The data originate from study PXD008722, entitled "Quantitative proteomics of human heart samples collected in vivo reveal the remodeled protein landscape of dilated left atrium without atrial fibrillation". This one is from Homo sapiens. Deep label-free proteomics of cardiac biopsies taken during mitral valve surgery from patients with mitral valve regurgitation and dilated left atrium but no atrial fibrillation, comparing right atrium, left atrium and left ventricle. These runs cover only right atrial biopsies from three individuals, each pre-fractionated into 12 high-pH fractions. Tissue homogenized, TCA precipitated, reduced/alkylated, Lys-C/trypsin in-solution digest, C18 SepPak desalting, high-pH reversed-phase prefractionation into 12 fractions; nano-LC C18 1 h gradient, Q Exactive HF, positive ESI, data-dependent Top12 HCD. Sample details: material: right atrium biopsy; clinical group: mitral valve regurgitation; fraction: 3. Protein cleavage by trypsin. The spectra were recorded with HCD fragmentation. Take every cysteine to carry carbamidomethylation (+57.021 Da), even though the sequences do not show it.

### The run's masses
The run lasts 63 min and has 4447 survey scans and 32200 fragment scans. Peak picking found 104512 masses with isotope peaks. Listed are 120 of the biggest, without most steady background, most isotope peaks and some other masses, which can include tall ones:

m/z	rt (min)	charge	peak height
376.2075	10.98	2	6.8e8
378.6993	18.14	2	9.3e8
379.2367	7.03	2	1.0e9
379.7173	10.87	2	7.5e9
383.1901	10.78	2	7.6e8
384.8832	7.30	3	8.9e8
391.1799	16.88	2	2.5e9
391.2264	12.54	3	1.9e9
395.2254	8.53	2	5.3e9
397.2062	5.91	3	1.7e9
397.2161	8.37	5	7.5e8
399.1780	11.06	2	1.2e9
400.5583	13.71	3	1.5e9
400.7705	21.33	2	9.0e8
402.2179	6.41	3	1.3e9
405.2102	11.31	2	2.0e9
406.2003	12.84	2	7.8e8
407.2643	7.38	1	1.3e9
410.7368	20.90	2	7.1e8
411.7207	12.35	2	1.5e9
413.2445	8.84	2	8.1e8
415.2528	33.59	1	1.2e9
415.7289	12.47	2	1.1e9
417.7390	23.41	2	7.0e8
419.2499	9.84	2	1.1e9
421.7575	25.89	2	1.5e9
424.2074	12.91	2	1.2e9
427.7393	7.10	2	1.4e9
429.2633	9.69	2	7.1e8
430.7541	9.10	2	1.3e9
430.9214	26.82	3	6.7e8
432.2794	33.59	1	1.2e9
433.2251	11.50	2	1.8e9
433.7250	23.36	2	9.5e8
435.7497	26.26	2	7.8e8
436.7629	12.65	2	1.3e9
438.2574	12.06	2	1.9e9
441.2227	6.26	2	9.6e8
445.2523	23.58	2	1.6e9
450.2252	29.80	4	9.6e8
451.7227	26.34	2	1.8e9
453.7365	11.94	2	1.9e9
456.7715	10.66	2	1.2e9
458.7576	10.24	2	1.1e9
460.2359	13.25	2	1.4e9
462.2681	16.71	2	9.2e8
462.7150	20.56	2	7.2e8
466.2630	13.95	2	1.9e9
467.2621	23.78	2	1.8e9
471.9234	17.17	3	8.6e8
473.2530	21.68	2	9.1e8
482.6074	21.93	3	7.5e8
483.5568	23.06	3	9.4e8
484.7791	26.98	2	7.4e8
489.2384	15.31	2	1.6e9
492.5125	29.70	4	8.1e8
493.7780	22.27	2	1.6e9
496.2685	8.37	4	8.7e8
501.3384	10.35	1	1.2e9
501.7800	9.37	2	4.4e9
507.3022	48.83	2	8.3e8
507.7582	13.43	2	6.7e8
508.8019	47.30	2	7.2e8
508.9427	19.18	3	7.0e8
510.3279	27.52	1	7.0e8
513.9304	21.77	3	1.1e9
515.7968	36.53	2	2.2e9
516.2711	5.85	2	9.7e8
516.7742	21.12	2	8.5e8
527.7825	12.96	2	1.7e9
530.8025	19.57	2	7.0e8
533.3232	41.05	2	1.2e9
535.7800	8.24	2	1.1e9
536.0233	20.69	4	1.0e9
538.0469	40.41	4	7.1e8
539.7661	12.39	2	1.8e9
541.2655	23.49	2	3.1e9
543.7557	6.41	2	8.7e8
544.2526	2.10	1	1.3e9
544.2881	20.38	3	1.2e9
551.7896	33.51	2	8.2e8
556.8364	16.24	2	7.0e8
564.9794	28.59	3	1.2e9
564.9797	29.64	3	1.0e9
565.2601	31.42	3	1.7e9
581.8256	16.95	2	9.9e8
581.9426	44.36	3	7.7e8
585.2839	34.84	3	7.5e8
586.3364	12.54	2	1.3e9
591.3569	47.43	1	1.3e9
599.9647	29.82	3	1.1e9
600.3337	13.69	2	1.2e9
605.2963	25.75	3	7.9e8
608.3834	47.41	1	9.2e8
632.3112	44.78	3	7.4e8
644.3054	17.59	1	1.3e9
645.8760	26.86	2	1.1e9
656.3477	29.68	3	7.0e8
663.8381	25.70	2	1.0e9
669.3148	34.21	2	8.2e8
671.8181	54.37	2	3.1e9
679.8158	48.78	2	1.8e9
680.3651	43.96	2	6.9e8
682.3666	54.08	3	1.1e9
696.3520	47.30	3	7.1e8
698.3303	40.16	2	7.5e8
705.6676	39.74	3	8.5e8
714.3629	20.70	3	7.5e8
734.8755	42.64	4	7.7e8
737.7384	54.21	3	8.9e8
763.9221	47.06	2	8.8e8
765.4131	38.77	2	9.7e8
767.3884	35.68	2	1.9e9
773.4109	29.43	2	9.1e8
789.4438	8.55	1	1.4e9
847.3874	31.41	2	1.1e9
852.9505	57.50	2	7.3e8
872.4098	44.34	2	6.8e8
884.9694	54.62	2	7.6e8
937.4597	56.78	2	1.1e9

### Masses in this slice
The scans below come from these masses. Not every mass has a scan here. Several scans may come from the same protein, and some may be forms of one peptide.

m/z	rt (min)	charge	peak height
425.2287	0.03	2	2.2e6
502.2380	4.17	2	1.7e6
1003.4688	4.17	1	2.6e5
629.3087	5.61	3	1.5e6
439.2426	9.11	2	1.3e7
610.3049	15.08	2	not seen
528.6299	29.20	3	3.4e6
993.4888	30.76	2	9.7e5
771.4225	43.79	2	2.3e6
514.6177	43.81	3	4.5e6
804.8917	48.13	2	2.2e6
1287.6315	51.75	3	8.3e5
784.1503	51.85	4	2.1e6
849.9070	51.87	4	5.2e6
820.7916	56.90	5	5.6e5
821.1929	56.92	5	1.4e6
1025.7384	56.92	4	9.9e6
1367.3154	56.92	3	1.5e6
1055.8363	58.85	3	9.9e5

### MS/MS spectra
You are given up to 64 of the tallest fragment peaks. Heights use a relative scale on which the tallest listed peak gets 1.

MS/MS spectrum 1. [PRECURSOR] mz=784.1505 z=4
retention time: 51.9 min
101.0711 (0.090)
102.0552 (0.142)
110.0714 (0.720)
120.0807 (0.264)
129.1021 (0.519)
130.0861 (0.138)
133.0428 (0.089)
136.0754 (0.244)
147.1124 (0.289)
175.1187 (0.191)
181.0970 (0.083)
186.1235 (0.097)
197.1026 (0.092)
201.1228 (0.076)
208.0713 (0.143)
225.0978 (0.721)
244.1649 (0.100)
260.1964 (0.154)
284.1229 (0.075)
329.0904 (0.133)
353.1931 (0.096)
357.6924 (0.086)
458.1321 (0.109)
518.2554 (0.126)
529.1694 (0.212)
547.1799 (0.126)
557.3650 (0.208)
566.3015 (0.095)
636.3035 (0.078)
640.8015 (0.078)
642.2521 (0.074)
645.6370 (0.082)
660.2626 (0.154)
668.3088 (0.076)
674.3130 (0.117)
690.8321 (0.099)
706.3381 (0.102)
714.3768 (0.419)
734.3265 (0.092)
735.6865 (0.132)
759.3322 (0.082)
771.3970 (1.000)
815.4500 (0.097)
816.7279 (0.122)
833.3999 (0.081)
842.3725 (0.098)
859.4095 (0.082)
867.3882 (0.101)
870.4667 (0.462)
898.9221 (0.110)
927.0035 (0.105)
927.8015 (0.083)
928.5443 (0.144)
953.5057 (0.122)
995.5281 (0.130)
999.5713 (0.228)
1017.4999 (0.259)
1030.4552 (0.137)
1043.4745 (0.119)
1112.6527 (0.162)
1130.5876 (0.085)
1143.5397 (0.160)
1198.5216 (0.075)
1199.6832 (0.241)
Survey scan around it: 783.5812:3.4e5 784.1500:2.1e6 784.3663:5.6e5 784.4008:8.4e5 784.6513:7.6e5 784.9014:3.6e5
Best candidate: SHKNVADDYIHTAACLHSLALEEPTVIK via the M+1 peak, probability 0.99
Annotated peaks: 102.0552 is Imm-E | 110.0714 is Imm-H | 129.1021 is y1-H2O | 130.0861 is y1-NH3 | 133.0428 is Imm-C(cam) | 136.0754 is Imm-Y | 147.1124 is y1 | 197.1026 is a2 | 201.1228 is SL internal | 225.0978 is b2 | 260.1964 is y2 | 353.1931 is b3 | 557.3650 is y5 | 566.3015 is b5 | 640.8015 is b11^2 | 674.3130 is b18^3 | 735.6865 is b20^3 | 815.4500 is y7 | 842.3725 is b15^2 | 859.4095 is b23^3 | 867.3882 is b8 | 898.9221 is b16^2 | 995.5281 is y18^2 | 999.5713 is y9 | 1030.4552 is b9 | 1112.6527 is y10 | 1143.5397 is b10 | 1199.6832 is y11

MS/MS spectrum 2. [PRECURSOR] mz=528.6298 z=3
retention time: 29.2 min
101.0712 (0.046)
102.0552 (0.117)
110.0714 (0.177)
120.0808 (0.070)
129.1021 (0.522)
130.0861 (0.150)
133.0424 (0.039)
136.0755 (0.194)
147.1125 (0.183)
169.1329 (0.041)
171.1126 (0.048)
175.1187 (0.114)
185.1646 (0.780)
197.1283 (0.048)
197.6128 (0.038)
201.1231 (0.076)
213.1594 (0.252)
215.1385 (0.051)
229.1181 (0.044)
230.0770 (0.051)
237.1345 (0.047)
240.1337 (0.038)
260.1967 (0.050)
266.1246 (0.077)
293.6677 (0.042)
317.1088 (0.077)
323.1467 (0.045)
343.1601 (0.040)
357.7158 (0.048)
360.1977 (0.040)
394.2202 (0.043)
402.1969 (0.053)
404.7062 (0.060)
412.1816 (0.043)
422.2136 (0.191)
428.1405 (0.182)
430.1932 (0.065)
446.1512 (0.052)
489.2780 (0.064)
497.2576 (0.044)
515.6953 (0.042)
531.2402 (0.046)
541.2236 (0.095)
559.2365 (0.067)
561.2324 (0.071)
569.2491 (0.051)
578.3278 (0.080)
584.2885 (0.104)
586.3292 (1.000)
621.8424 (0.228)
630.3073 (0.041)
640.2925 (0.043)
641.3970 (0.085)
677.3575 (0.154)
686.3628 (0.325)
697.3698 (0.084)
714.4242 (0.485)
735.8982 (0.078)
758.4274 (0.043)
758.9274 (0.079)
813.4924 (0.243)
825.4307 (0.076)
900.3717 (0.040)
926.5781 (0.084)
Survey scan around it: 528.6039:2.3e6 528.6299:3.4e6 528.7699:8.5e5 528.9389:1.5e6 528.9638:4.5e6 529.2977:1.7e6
Best candidate: none found

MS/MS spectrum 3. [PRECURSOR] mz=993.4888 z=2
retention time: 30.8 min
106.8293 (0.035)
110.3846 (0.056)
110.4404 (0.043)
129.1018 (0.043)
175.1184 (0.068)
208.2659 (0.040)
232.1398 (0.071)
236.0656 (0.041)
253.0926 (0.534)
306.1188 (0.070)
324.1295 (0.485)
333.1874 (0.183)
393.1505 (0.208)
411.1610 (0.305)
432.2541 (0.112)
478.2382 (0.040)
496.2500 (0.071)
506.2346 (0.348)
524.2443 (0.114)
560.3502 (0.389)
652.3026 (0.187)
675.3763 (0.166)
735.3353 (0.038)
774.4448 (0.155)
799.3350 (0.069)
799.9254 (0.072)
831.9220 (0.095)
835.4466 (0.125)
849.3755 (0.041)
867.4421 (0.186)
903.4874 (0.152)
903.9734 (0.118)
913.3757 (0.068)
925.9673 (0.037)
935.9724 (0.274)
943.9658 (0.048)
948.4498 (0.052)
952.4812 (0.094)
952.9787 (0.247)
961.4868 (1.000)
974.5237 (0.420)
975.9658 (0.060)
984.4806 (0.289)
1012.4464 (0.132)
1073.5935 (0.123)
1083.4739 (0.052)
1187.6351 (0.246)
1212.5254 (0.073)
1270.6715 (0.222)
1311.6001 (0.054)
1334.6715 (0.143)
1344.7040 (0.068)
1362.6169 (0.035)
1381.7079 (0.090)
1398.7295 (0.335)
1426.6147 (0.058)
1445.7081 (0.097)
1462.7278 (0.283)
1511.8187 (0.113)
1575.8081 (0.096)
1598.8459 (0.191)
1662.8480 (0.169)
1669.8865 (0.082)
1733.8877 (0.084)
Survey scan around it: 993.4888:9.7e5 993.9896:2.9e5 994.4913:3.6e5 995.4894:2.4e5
Best candidate: DHASIQM(+15.99)NVAEVDKVTGR, probability 0.99
Annotated peaks: 175.1184 is y1 | 232.1398 is y2 | 253.0926 is b2 | 306.1188 is b3-H2O | 324.1295 is b3 | 333.1874 is y3 | 393.1505 is b4-H2O | 411.1610 is b4 | 432.2541 is y4 | 496.2500 is a5 | 506.2346 is b5-H2O | 524.2443 is b5 | 560.3502 is y5 | 652.3026 is b6 | 675.3763 is y6 | 735.3353 is b7-CH4SO | 774.4448 is y7 | 799.3350 is b7 | 799.9254 is y15-CH4SO^2 | 831.9220 is y15^2 | 835.4466 is y16-CH4SO^2 | 867.4421 is y16^2 | 903.4874 is y8 | 903.9734 is y17-CH4SO^2 | 913.3757 is b8 | 935.9724 is y17^2 | 948.4498 is b9-CH4SO | 961.4868 is parent-CH4SO^2 | 974.5237 is y9 | 984.4806 is parent-H2O^2 | 1012.4464 is b9 | 1073.5935 is y10 | 1187.6351 is y11 | 1212.5254 is b11 | 1270.6715 is y12-CH4SO | 1311.6001 is b12 | 1334.6715 is y12 | 1362.6169 is b13-CH4SO | 1398.7295 is y13-CH4SO | 1426.6147 is b13 | 1445.7081 is y13-NH3 | 1462.7278 is y13 | 1511.8187 is y14-CH4SO | 1575.8081 is y14 | 1598.8459 is y15-CH4SO | 1662.8480 is y15 | 1669.8865 is y16-CH4SO | 1733.8877 is y16

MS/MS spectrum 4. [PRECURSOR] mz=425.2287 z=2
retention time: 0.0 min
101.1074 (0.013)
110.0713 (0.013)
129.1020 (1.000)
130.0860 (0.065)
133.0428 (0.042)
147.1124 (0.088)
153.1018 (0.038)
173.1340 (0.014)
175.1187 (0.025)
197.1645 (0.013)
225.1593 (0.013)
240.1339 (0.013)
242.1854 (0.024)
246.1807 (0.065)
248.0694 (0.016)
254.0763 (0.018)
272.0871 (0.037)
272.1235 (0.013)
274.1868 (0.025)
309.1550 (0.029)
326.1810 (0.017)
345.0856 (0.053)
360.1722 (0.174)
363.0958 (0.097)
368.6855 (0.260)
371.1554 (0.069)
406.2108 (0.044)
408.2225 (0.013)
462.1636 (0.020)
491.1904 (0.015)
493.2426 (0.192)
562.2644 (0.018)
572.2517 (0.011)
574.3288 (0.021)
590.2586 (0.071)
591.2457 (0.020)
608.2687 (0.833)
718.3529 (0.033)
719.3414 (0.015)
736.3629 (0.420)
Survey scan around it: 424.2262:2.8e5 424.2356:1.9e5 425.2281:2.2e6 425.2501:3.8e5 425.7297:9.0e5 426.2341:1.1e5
Best candidate: IKDSCVK, probability 0.99
Annotated peaks: 101.1074 is Imm-K | 129.1020 is y1-H2O | 130.0860 is y1-NH3 | 133.0428 is Imm-C(cam) | 147.1124 is y1 | 225.1593 is b2-NH3 | 242.1854 is b2 | 246.1807 is y2 | 248.0694 is SC internal | 345.0856 is DSC-H2O internal | 360.1722 is y6-NH3^2 | 363.0958 is DSC internal | 368.6855 is y6^2 | 406.2108 is y3 | 462.1636 is DSCV internal | 491.1904 is KDSC internal | 493.2426 is y4 | 590.2586 is y5-H2O | 591.2457 is y5-NH3 | 608.2687 is y5 | 718.3529 is y6-H2O | 719.3414 is y6-NH3 | 736.3629 is y6

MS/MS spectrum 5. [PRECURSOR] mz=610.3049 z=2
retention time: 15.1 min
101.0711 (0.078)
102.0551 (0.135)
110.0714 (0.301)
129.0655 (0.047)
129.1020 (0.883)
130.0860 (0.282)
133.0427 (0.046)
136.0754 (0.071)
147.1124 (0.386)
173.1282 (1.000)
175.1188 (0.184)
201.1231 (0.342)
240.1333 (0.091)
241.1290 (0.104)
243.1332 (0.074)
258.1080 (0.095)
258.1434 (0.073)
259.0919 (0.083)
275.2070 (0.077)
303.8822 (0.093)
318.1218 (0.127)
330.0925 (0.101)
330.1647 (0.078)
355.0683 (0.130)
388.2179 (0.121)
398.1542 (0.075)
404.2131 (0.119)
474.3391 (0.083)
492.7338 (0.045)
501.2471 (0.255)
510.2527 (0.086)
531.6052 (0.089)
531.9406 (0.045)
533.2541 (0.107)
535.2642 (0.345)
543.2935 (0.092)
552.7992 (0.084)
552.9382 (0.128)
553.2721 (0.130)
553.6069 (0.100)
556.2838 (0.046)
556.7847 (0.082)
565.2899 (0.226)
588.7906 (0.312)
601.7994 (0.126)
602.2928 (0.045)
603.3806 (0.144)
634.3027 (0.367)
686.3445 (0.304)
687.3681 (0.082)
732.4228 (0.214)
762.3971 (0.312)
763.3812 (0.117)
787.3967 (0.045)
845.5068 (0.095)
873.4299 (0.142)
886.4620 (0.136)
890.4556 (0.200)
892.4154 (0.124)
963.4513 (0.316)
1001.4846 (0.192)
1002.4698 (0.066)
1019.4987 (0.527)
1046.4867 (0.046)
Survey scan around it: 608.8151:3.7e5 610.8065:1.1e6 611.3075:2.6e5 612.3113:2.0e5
Best candidate: SIEQKTEGAEK, probability 0.90
Annotated peaks: 101.0711 is Imm-Q | 102.0551 is Imm-E | 129.0655 is GA internal | 129.1020 is y1-H2O | 130.0860 is y1-NH3 | 147.1124 is y1 | 173.1282 is a2 | 201.1231 is b2 | 243.1332 is IE internal | 258.1080 is EQ internal | 258.1434 is y2-H2O | 330.1647 is b3 | 404.2131 is y4 | 501.2471 is y9-H2O^2 | 510.2527 is y9^2 | 533.2541 is y5 | 601.7994 is parent-NH3^2 | 634.3027 is y6 | 687.3681 is b6 | 762.3971 is y7 | 873.4299 is b8 | 890.4556 is y8 | 1001.4846 is y9-H2O | 1002.4698 is y9-NH3 | 1019.4987 is y9

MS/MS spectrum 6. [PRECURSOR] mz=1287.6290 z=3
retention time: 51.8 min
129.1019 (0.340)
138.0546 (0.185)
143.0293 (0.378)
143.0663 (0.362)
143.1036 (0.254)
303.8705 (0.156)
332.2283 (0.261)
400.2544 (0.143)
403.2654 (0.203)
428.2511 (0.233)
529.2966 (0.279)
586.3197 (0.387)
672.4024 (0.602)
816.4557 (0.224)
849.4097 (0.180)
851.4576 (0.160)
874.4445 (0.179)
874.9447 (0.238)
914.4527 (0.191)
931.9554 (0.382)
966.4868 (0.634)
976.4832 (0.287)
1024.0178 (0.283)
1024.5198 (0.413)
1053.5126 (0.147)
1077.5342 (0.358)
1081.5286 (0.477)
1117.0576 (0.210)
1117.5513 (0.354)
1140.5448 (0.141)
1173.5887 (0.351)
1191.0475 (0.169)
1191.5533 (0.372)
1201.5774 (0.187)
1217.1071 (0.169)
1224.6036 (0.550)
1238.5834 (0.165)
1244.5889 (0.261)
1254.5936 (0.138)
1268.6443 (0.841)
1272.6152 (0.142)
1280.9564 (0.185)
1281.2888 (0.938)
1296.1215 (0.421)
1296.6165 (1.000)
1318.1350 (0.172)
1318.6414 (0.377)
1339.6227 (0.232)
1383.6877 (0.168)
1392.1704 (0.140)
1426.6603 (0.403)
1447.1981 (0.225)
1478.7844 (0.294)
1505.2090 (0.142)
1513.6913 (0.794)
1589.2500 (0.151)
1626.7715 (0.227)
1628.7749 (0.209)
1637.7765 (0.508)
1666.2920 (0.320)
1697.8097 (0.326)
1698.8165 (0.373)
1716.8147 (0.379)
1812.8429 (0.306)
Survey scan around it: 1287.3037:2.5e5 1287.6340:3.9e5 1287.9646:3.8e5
Best candidate: KEGITGPPADSSKPIGPDDAIDALSSDFTCGSPTAAGKK via the M+2 peak, probability 0.99
Annotated peaks: 129.1019 is y1-H2O | 332.2283 is y3 | 400.2544 is a4 | 403.2654 is y4 | 428.2511 is b4 | 529.2966 is b5 | 586.3197 is b6 | 672.4024 is y7 | 816.4557 is y9 | 849.4097 is y17^2 | 851.4576 is b9 | 874.4445 is b18^2 | 874.9447 is b18^2 iso1 | 931.9554 is b19^2 | 966.4868 is b10 | 976.4832 is y10 | 1024.0178 is b21^2 | 1024.5198 is b21^2 iso1 | 1053.5126 is b11 | 1077.5342 is y11 | 1081.5286 is b22^2 | 1117.0576 is b23^2 | 1117.5513 is b23^2 iso1 | 1140.5448 is b12 | 1173.5887 is b24^2 | 1191.0475 is y24^2 | 1191.5533 is y24^2 iso1 | 1217.1071 is b25^2 | 1224.6036 is y12 | 1238.5834 is y25-H2O^2 | 1268.6443 is b13 | 1280.9564 is parent-H2O^3 | 1281.2888 is parent-NH3^3 | 1296.1215 is y26^2 | 1296.6165 is y26^2 iso1 | 1318.1350 is b27^2 | 1318.6414 is b27^2 iso1 | 1339.6227 is y13 | 1426.6603 is y14 | 1447.1981 is y29^2 | 1478.7844 is b15 | 1513.6913 is y15 | 1626.7715 is y16 | 1628.7749 is y33-NH3^2 | 1697.8097 is y17 | 1698.8165 is y17 iso1 | 1812.8429 is y18

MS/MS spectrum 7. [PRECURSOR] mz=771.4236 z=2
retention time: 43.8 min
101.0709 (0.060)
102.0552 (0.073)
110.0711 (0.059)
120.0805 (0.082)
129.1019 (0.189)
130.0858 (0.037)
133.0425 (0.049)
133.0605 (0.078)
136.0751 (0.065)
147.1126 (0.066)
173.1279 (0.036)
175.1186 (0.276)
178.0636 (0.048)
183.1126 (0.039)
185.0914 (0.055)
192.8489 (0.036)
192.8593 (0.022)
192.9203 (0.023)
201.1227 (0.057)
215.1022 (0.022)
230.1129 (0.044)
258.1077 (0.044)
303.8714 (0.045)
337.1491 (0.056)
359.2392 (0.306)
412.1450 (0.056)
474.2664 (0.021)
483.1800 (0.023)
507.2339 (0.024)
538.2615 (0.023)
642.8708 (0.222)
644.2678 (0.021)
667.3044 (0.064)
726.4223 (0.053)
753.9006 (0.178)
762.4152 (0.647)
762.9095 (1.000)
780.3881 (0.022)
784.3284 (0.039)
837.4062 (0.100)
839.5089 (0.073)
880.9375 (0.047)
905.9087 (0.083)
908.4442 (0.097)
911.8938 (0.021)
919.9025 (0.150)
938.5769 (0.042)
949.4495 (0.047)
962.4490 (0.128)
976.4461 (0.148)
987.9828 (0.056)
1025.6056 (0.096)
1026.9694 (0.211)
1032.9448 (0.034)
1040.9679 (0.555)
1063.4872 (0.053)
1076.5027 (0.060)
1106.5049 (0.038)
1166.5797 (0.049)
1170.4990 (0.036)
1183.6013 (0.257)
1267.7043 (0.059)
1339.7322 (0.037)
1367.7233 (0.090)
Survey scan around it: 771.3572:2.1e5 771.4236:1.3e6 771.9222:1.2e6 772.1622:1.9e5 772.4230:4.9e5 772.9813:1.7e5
Best candidate: QENGASVILRDIAR, probability 0.90
Annotated peaks: 101.0709 is a1 | 102.0552 is Imm-E | 175.1186 is y1 | 230.1129 is a2 | 258.1077 is b2 | 359.2392 is y3 | 412.1450 is b4-NH3 | 474.2664 is y4 | 483.1800 is b5-NH3 | 642.8708 is y12^2 | 726.4223 is y6-NH3 | 762.4152 is parent-H2O^2 | 762.9095 is parent-NH3^2 | 839.5089 is y7-NH3 | 938.5769 is y8-NH3 | 1025.6056 is y9-NH3 | 1166.5797 is b11-NH3 | 1183.6013 is b11 | 1267.7043 is y12-NH3 | 1339.7322 is a13 | 1367.7233 is b13

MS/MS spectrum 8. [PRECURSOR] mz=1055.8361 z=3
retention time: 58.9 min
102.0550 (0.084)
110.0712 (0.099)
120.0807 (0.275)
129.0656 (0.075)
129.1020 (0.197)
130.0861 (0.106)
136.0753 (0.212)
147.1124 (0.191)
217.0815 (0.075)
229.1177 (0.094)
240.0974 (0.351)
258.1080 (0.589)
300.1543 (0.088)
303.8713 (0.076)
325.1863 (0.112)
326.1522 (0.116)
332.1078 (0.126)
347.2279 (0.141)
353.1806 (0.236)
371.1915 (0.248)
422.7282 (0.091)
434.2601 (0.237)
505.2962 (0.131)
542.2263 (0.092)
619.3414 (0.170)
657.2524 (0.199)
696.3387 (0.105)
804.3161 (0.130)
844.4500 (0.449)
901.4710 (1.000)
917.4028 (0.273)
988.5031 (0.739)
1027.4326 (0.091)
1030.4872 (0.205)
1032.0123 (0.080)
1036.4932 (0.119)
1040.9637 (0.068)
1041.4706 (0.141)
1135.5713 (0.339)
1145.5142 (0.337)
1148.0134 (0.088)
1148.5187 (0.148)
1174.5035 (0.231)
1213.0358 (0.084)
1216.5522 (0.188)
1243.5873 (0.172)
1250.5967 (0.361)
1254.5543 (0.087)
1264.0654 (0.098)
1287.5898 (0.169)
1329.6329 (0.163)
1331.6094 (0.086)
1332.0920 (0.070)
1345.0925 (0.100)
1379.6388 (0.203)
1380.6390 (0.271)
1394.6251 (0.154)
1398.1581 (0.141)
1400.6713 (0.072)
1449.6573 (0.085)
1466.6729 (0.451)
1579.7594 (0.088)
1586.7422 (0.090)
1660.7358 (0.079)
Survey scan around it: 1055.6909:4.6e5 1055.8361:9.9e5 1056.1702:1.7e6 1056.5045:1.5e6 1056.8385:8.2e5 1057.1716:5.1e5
Best candidate: EQLPPMSEDFLLDALSEDFSGPQNASSLK, probability 0.99
Annotated peaks: 102.0550 is a1 | 120.0807 is Imm-F | 129.1020 is y1-H2O | 130.0861 is y1-NH3 | 147.1124 is y1 | 217.0815 is SE internal | 229.1177 is LD internal | 240.0974 is b2-H2O | 258.1080 is b2 | 300.1543 is LDA internal | 326.1522 is PPM internal | 332.1078 is SED internal | 347.2279 is y3 | 353.1806 is b3-H2O | 371.1915 is b3 | 422.7282 is y8^2 | 434.2601 is y4 | 505.2962 is y5 | 542.2263 is PPMSE internal | 619.3414 is y6 | 657.2524 is PPMSED internal | 696.3387 is b6 | 844.4500 is y8 | 901.4710 is y9 | 988.5031 is y10 | 1027.4326 is b9 | 1135.5713 is y11 | 1174.5035 is b10 | 1250.5967 is y12 | 1287.5898 is b11 | 1379.6388 is y13 | 1380.6390 is y13 iso1 | 1398.1581 is y26^2 | 1400.6713 is b12 | 1449.6573 is y14-NH3 | 1466.6729 is y14 | 1579.7594 is y15 | 1586.7422 is b14

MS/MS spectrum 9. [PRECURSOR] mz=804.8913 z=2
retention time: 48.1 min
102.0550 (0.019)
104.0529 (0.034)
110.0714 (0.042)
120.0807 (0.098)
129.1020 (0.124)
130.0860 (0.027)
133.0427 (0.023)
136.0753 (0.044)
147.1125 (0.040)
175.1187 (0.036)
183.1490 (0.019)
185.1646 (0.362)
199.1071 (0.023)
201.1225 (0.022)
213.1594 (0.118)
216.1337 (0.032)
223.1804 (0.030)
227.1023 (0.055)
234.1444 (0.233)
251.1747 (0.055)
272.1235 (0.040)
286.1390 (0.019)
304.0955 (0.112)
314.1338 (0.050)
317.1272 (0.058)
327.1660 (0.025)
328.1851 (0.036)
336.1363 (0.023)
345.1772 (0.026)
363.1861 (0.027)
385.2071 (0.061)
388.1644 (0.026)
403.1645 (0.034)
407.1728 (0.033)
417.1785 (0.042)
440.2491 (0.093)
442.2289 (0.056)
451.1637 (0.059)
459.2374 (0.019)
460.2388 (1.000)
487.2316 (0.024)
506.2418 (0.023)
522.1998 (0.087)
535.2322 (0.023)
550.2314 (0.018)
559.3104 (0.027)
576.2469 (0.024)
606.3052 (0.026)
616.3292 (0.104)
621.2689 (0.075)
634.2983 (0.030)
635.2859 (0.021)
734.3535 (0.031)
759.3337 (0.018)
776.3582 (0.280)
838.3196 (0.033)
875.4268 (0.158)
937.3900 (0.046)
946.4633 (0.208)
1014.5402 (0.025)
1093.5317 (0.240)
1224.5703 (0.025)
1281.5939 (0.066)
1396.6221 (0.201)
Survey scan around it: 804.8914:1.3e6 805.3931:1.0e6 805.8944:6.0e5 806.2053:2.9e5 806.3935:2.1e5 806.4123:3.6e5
Best candidate: IVDGMFAVCGVPESK, probability 0.99
Annotated peaks: 102.0550 is Imm-E | 104.0529 is Imm-M | 120.0807 is Imm-F | 129.1020 is y1-H2O | 130.0860 is y1-NH3 | 133.0427 is Imm-C(cam) | 147.1125 is y1 | 185.1646 is a2 | 199.1071 is PE-CO internal | 213.1594 is b2 | 216.1337 is y2-H2O | 227.1023 is PE internal | 234.1444 is y2 | 272.1235 is VDG internal | 304.0955 is DGM internal | 314.1338 is PES internal | 317.1272 is VCG internal | 328.1851 is b3 | 336.1363 is GMF internal | 345.1772 is y3-H2O | 363.1861 is y3 | 385.2071 is b4 | 388.1644 is AVCG internal | 403.1645 is VDGM internal | 407.1728 is GMFA internal | 442.2289 is y4-H2O | 451.1637 is DGMF internal | 460.2388 is y4 | 559.3104 is y5 | 616.3292 is y6 | 734.3535 is b7 | 759.3337 is y7-NH3 | 776.3582 is y7 | 875.4268 is y8 | 946.4633 is y9 | 1093.5317 is y10 | 1224.5703 is y11 | 1281.5939 is y12 | 1396.6221 is y13

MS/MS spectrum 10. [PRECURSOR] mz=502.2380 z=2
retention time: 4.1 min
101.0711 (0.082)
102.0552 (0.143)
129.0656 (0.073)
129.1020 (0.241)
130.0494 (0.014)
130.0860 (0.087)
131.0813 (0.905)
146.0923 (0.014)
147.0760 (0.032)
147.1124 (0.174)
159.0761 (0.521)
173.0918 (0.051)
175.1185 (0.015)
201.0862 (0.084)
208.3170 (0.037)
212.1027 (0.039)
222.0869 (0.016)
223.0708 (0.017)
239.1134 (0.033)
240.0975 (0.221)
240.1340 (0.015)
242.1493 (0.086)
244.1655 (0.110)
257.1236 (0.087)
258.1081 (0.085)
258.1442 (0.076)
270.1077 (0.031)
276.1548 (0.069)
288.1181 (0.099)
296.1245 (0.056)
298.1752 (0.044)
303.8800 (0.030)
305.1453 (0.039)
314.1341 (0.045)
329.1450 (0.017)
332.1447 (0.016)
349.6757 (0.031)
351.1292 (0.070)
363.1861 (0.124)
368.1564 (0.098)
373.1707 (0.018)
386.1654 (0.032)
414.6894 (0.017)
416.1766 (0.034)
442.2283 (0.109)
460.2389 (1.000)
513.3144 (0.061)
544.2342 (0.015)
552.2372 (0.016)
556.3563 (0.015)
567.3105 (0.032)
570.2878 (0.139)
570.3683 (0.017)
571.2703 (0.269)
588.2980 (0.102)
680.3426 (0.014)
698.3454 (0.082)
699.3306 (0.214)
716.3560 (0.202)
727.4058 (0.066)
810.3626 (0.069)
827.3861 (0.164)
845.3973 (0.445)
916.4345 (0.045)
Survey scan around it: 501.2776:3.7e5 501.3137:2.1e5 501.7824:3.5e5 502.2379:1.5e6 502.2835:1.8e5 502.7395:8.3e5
Best candidate: SAEQQPSEK, probability 0.99
Annotated peaks: 101.0711 is Imm-Q | 102.0552 is Imm-E | 129.1020 is y1-H2O | 130.0860 is y1-NH3 | 131.0813 is a2 | 147.1124 is y1 | 159.0761 is b2 | 173.0918 is AE-CO internal | 201.0862 is AE internal | 240.0975 is EQ-H2O internal | 257.1236 is QQ internal | 258.1081 is EQ internal | 258.1442 is y2-H2O | 270.1077 is b3-H2O | 276.1548 is y2 | 288.1181 is b3 | 296.1245 is PSE-H2O internal | 314.1341 is PSE internal | 329.1450 is AEQ internal | 349.6757 is y6-H2O^2 | 363.1861 is y3 | 368.1564 is EQQ-H2O internal | 386.1654 is EQQ internal | 414.6894 is y7-NH3^2 | 416.1766 is b4 | 442.2283 is y4-H2O | 460.2389 is y4 | 544.2342 is b5 | 570.2878 is y5-H2O | 571.2703 is y5-NH3 | 588.2980 is y5 | 698.3454 is y6-H2O | 699.3306 is y6-NH3 | 716.3560 is y6 | 827.3861 is y7-H2O | 845.3973 is y7 | 916.4345 is y8

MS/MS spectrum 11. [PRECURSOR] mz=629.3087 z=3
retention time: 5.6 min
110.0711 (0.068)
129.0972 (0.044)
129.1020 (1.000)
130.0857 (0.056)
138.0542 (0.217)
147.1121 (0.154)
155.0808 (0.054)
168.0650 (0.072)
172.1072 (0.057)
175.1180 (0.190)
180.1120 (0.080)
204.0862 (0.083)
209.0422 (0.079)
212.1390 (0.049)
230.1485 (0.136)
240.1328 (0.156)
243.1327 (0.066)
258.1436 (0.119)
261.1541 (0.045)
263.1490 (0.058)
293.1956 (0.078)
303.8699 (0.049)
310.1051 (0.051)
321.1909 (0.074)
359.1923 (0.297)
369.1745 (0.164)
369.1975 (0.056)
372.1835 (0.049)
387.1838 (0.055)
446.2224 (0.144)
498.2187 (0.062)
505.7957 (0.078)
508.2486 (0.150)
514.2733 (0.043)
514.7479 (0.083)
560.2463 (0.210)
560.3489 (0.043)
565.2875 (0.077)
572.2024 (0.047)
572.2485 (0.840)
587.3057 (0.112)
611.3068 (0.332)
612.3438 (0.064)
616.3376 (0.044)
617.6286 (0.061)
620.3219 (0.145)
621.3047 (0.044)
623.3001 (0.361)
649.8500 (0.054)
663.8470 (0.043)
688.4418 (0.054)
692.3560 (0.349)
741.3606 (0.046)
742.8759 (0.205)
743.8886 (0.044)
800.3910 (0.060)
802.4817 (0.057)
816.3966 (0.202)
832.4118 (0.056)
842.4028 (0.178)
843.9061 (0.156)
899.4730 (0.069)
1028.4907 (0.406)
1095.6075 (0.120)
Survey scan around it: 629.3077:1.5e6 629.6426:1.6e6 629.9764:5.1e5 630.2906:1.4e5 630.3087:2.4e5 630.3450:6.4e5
Best candidate: QASDTGSNDAHNKKAVSR, probability 0.99
Annotated peaks: 110.0711 is Imm-H | 172.1072 is a2 | 175.1180 is y1 | 240.1328 is AVS-H2O internal | 258.1436 is AVS internal | 505.7957 is y9^2 | 560.3489 is y5 | 620.3219 is y11^2 | 623.3001 is parent-H2O^3 | 663.8470 is y12^2 | 688.4418 is y6 | 692.3560 is y13^2 | 742.8759 is y14^2 | 800.3910 is y15^2 | 802.4817 is y7 | 843.9061 is y16^2

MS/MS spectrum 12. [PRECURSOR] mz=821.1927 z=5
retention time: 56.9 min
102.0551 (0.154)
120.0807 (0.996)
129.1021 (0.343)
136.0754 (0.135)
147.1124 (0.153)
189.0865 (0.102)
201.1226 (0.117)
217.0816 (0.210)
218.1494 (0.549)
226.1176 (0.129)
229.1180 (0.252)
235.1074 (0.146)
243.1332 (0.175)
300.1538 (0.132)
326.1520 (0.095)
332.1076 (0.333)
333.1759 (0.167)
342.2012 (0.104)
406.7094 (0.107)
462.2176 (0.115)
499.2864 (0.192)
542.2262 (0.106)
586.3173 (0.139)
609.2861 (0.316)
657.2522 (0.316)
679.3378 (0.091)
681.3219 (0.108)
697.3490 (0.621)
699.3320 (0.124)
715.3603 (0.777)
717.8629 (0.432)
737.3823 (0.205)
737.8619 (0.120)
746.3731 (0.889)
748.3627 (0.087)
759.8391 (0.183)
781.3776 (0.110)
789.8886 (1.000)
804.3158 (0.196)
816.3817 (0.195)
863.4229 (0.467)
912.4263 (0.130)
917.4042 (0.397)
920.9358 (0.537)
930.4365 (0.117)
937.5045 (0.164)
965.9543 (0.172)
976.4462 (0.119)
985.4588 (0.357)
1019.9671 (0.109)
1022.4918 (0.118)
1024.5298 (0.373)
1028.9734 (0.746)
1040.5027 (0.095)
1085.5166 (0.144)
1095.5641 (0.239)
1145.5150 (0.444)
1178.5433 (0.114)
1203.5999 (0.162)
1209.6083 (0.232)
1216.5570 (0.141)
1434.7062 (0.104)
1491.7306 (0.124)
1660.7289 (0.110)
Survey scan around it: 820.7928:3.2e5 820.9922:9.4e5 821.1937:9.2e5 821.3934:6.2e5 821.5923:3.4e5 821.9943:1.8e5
Best candidate: ESKEQLPPMSEDFLLDALSEDFSGPQNASSLKFEDAK via the M+2 peak, probability 0.99
Annotated peaks: 102.0551 is a1 | 120.0807 is Imm-F | 129.1021 is y1-H2O | 147.1124 is y1 | 189.0865 is a2 | 201.1226 is y2-NH3 | 217.0816 is b2 | 218.1494 is y2 | 226.1176 is PQ internal | 229.1180 is LD internal | 235.1074 is FS internal | 300.1538 is LDA internal | 326.1520 is PPM internal | 332.1076 is SED internal | 333.1759 is y3 | 342.2012 is LLD internal | 406.7094 is b7^2 | 462.2176 is y4 | 499.2864 is KEQL internal | 542.2262 is PPMSE internal | 609.2861 is y5 | 657.2522 is PPMSED internal | 697.3490 is b6-H2O | 715.3603 is b6 | 717.8629 is y13^2 | 737.3823 is y6 | 737.8619 is y14-NH3^2 | 746.3731 is y14^2 | 759.8391 is b13^2 | 781.3776 is y15-NH3^2 | 789.8886 is y15^2 | 816.3817 is b14^2 | 863.4229 is y16^2 | 912.4263 is y17-NH3^2 | 920.9358 is y17^2 | 930.4365 is b16^2 | 937.5045 is y8 | 965.9543 is b17^2 | 976.4462 is y18-H2O^2 | 985.4588 is y18^2 | 1019.9671 is y19-H2O^2 | 1022.4918 is b18^2 | 1024.5298 is y9 | 1028.9734 is y19^2 | 1040.5027 is b9 | 1085.5166 is y20^2 | 1095.5641 is y10 | 1178.5433 is y22^2 | 1209.6083 is y11 | 1434.7062 is y13 | 1491.7306 is y14

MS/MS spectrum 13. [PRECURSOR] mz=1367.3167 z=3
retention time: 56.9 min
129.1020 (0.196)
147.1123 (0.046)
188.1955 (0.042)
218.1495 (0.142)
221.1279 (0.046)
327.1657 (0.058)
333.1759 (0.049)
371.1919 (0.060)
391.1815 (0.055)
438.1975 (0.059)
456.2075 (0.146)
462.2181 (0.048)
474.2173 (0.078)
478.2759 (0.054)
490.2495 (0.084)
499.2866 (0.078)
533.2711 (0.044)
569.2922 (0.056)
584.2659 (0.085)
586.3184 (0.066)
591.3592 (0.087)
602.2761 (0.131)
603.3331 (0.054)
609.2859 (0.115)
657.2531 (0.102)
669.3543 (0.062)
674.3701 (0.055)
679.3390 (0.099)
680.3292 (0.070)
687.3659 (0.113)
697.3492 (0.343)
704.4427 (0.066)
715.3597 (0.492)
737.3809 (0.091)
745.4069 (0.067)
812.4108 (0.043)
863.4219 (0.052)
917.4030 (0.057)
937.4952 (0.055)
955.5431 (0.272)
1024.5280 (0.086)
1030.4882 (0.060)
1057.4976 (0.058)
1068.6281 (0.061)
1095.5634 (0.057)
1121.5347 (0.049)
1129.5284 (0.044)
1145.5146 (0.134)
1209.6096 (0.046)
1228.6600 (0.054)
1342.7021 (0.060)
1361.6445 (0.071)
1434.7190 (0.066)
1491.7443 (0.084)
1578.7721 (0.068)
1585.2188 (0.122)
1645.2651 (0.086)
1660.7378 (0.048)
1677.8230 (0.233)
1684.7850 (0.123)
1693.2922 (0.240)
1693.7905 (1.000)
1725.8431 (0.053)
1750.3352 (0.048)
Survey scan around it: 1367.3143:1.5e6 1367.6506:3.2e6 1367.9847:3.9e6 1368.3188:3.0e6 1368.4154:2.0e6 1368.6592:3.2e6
Best candidate: ESKEQLPPMSEDFLLDALSEDFSGPQNASSLKFEDAK, probability 0.99
Annotated peaks: 129.1020 is y1-H2O | 147.1123 is y1 | 218.1495 is y2 | 327.1657 is b3-H2O | 333.1759 is y3 | 371.1919 is EQL internal | 456.2075 is b4-H2O | 462.2181 is y4 | 474.2173 is b4 | 499.2866 is KEQL internal | 584.2659 is b5-H2O | 602.2761 is b5 | 609.2859 is y5 | 657.2531 is PPMSED internal | 687.3659 is a6 | 697.3492 is b6-H2O | 715.3597 is b6 | 737.3809 is y6 | 812.4108 is b7 | 863.4219 is y16^2 | 937.4952 is y8 | 1024.5280 is y9 | 1057.4976 is b19-NH3^2 | 1095.5634 is y10 | 1121.5347 is b20-H2O^2 | 1209.6096 is y11 | 1361.6445 is parent-NH3^3 | 1434.7190 is y13 | 1491.7443 is y14 | 1578.7721 is y15 | 1684.7850 is y31-NH3^2 | 1693.2922 is y31^2 | 1725.8431 is y16

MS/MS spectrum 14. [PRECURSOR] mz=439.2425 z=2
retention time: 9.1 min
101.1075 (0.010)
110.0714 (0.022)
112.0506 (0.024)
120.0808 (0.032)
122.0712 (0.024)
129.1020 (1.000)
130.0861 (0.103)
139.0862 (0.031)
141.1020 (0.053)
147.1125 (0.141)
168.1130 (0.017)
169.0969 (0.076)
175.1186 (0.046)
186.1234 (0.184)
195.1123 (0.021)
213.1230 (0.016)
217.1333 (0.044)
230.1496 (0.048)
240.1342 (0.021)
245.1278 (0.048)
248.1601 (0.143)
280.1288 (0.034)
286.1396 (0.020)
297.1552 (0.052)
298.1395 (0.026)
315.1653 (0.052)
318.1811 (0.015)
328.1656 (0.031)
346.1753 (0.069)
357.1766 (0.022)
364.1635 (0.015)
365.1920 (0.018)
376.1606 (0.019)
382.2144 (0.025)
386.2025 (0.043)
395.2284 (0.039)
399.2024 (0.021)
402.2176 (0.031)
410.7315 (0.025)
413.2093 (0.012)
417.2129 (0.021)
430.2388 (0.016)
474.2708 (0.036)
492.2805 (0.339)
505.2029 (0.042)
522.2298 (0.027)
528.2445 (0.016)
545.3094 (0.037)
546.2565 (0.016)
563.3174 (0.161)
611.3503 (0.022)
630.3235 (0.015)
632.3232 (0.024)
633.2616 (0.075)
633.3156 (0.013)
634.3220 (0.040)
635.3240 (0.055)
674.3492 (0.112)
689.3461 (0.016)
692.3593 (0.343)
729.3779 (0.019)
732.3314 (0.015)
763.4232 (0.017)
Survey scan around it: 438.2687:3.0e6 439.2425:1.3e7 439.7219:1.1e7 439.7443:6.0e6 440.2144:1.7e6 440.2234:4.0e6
Best candidate: GKEAPFTK, probability 0.99
Annotated peaks: 101.1075 is Imm-K | 120.0808 is Imm-F | 129.1020 is y1-H2O | 130.0861 is y1-NH3 | 147.1125 is y1 | 168.1130 is b2-H2O | 169.0969 is b2-NH3 | 186.1234 is b2 | 217.1333 is PF-CO internal | 230.1496 is y2-H2O | 245.1278 is PF internal | 248.1601 is y2 | 297.1552 is b3-H2O | 298.1395 is b3-NH3 | 315.1653 is b3 | 328.1656 is PFT-H2O internal | 346.1753 is PFT internal | 386.2025 is b4 | 395.2284 is y3 | 402.2176 is y7-NH3^2 | 410.7315 is y7^2 | 417.2129 is APFT internal | 430.2388 is parent-H2O^2 | 474.2708 is y4-H2O | 492.2805 is y4 | 545.3094 is y5-H2O | 563.3174 is y5 | 630.3235 is b6 | 674.3492 is y6-H2O | 692.3593 is y6

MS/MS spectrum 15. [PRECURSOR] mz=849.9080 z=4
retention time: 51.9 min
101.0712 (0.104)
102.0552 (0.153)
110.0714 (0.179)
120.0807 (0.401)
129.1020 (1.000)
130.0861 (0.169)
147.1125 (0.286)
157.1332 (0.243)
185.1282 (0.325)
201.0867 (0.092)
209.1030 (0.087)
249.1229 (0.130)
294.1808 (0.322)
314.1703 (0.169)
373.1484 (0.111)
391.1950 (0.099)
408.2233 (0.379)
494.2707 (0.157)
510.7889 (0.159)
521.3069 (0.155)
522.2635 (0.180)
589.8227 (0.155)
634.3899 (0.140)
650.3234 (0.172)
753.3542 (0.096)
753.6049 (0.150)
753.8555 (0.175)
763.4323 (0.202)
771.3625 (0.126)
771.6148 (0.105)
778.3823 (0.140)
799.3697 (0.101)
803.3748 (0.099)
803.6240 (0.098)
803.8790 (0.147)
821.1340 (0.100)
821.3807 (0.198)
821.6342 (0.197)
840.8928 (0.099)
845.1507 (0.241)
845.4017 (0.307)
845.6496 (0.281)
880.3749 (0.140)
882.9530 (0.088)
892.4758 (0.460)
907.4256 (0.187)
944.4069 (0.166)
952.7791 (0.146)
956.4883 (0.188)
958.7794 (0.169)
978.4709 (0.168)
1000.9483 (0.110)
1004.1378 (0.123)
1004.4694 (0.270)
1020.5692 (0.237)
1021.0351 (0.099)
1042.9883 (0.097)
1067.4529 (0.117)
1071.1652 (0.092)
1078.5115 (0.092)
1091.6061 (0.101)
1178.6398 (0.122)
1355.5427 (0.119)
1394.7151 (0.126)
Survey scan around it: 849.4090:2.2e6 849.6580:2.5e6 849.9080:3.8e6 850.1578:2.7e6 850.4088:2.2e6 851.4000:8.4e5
Best candidate: LAEAHQQECCQKFEQLSESAKEELINFK via the M+2 peak, probability 0.99
Annotated peaks: 101.0712 is Imm-Q | 102.0552 is Imm-E | 110.0714 is Imm-H | 120.0807 is Imm-F | 129.1020 is y1-H2O | 130.0861 is y1-NH3 | 147.1125 is y1 | 157.1332 is a2 | 185.1282 is b2 | 201.0867 is AE internal | 209.1030 is AH internal | 294.1808 is y2 | 314.1703 is b3 | 391.1950 is y3-NH3 | 408.2233 is y3 | 494.2707 is a5 | 510.7889 is y8^2 | 521.3069 is y4 | 522.2635 is b5 | 589.8227 is y10^2 | 634.3899 is y5 | 650.3234 is b6 | 763.4323 is y6 | 778.3823 is b7 | 803.3748 is y26^4 | 803.6240 is y26^4 iso1 | 803.8790 is y26^4 iso2 | 821.1340 is y27^4 | 821.3807 is y27^4 iso1 | 821.6342 is y27^4 iso2 | 845.1507 is parent-NH3^4 | 845.4017 is parent-NH3^4 iso1 | 845.6496 is parent-NH3^4 iso2 | 880.3749 is b14^2 | 882.9530 is y15^2 | 892.4758 is y7 | 907.4256 is b8 | 944.4069 is b15^2 | 956.4883 is y16^2 | 958.7794 is b24^3 | 1000.9483 is b16^2 | 1004.1378 is y24^3 | 1004.4694 is y24^3 iso1 | 1020.5692 is y8 | 1067.4529 is b9 | 1091.6061 is y9 | 1178.6398 is y10 | 1355.5427 is b11 | 1394.7151 is y12

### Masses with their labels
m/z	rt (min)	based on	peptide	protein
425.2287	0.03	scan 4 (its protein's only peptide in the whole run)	IKDSCVK	SNX5 (rests on one peptide)
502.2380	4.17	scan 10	SAEQQPSEK	CAST
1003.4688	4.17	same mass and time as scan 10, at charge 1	SAEQQPSEK	CAST
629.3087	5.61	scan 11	QASDTGSNDAHNKKAVSR	CAST
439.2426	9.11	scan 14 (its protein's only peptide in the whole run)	GKEAPFTK	CA3 (rests on one peptide)
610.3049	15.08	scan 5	SIEQKTEGAEK	YWHAZ
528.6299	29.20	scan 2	not assigned	-
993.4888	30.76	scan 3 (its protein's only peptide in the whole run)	DHASIQM(+15.99)NVAEVDKVTGR	RPS21 (rests on one peptide)
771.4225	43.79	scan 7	QENGASVILRDIAR	EEF1D
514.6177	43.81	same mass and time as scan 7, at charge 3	QENGASVILRDIAR	EEF1D
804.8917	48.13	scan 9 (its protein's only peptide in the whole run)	IVDGMFAVCGVPESK	HARS2 (rests on one peptide)
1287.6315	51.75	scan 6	KEGITGPPADSSKPIGPDDAIDALSSDFTCGSPTAAGKK via the M+2 peak	CAST
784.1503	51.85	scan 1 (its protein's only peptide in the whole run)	SHKNVADDYIHTAACLHSLALEEPTVIK via the M+1 peak	SNX5 (rests on one peptide)
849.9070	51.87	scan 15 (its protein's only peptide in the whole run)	LAEAHQQECCQKFEQLSESAKEELINFK via the M+2 peak	SNX5 (rests on one peptide)
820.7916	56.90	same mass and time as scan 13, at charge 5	ESKEQLPPMSEDFLLDALSEDFSGPQNASSLKFEDAK	CAST
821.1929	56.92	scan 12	ESKEQLPPMSEDFLLDALSEDFSGPQNASSLKFEDAK via the M+2 peak	CAST
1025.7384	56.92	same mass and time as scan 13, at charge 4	ESKEQLPPMSEDFLLDALSEDFSGPQNASSLKFEDAK	CAST
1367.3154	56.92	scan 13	ESKEQLPPMSEDFLLDALSEDFSGPQNASSLKFEDAK	CAST
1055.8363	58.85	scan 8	EQLPPMSEDFLLDALSEDFSGPQNASSLK	CAST

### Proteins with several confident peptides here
- Scans 1, 4 and 15: 3 peptides of Sorting nexin-5 (SNX5, Q9Y5X3). These scans cover residues 223-229, 236-263 and 338-365 of its 404 residues.
- Scans 6, 8, 10, 11, 12 and 13: 5 peptides of Calpastatin (CAST, P20810). These scans cover residues 69-95, 212-250 and 498-534 of its 708 residues.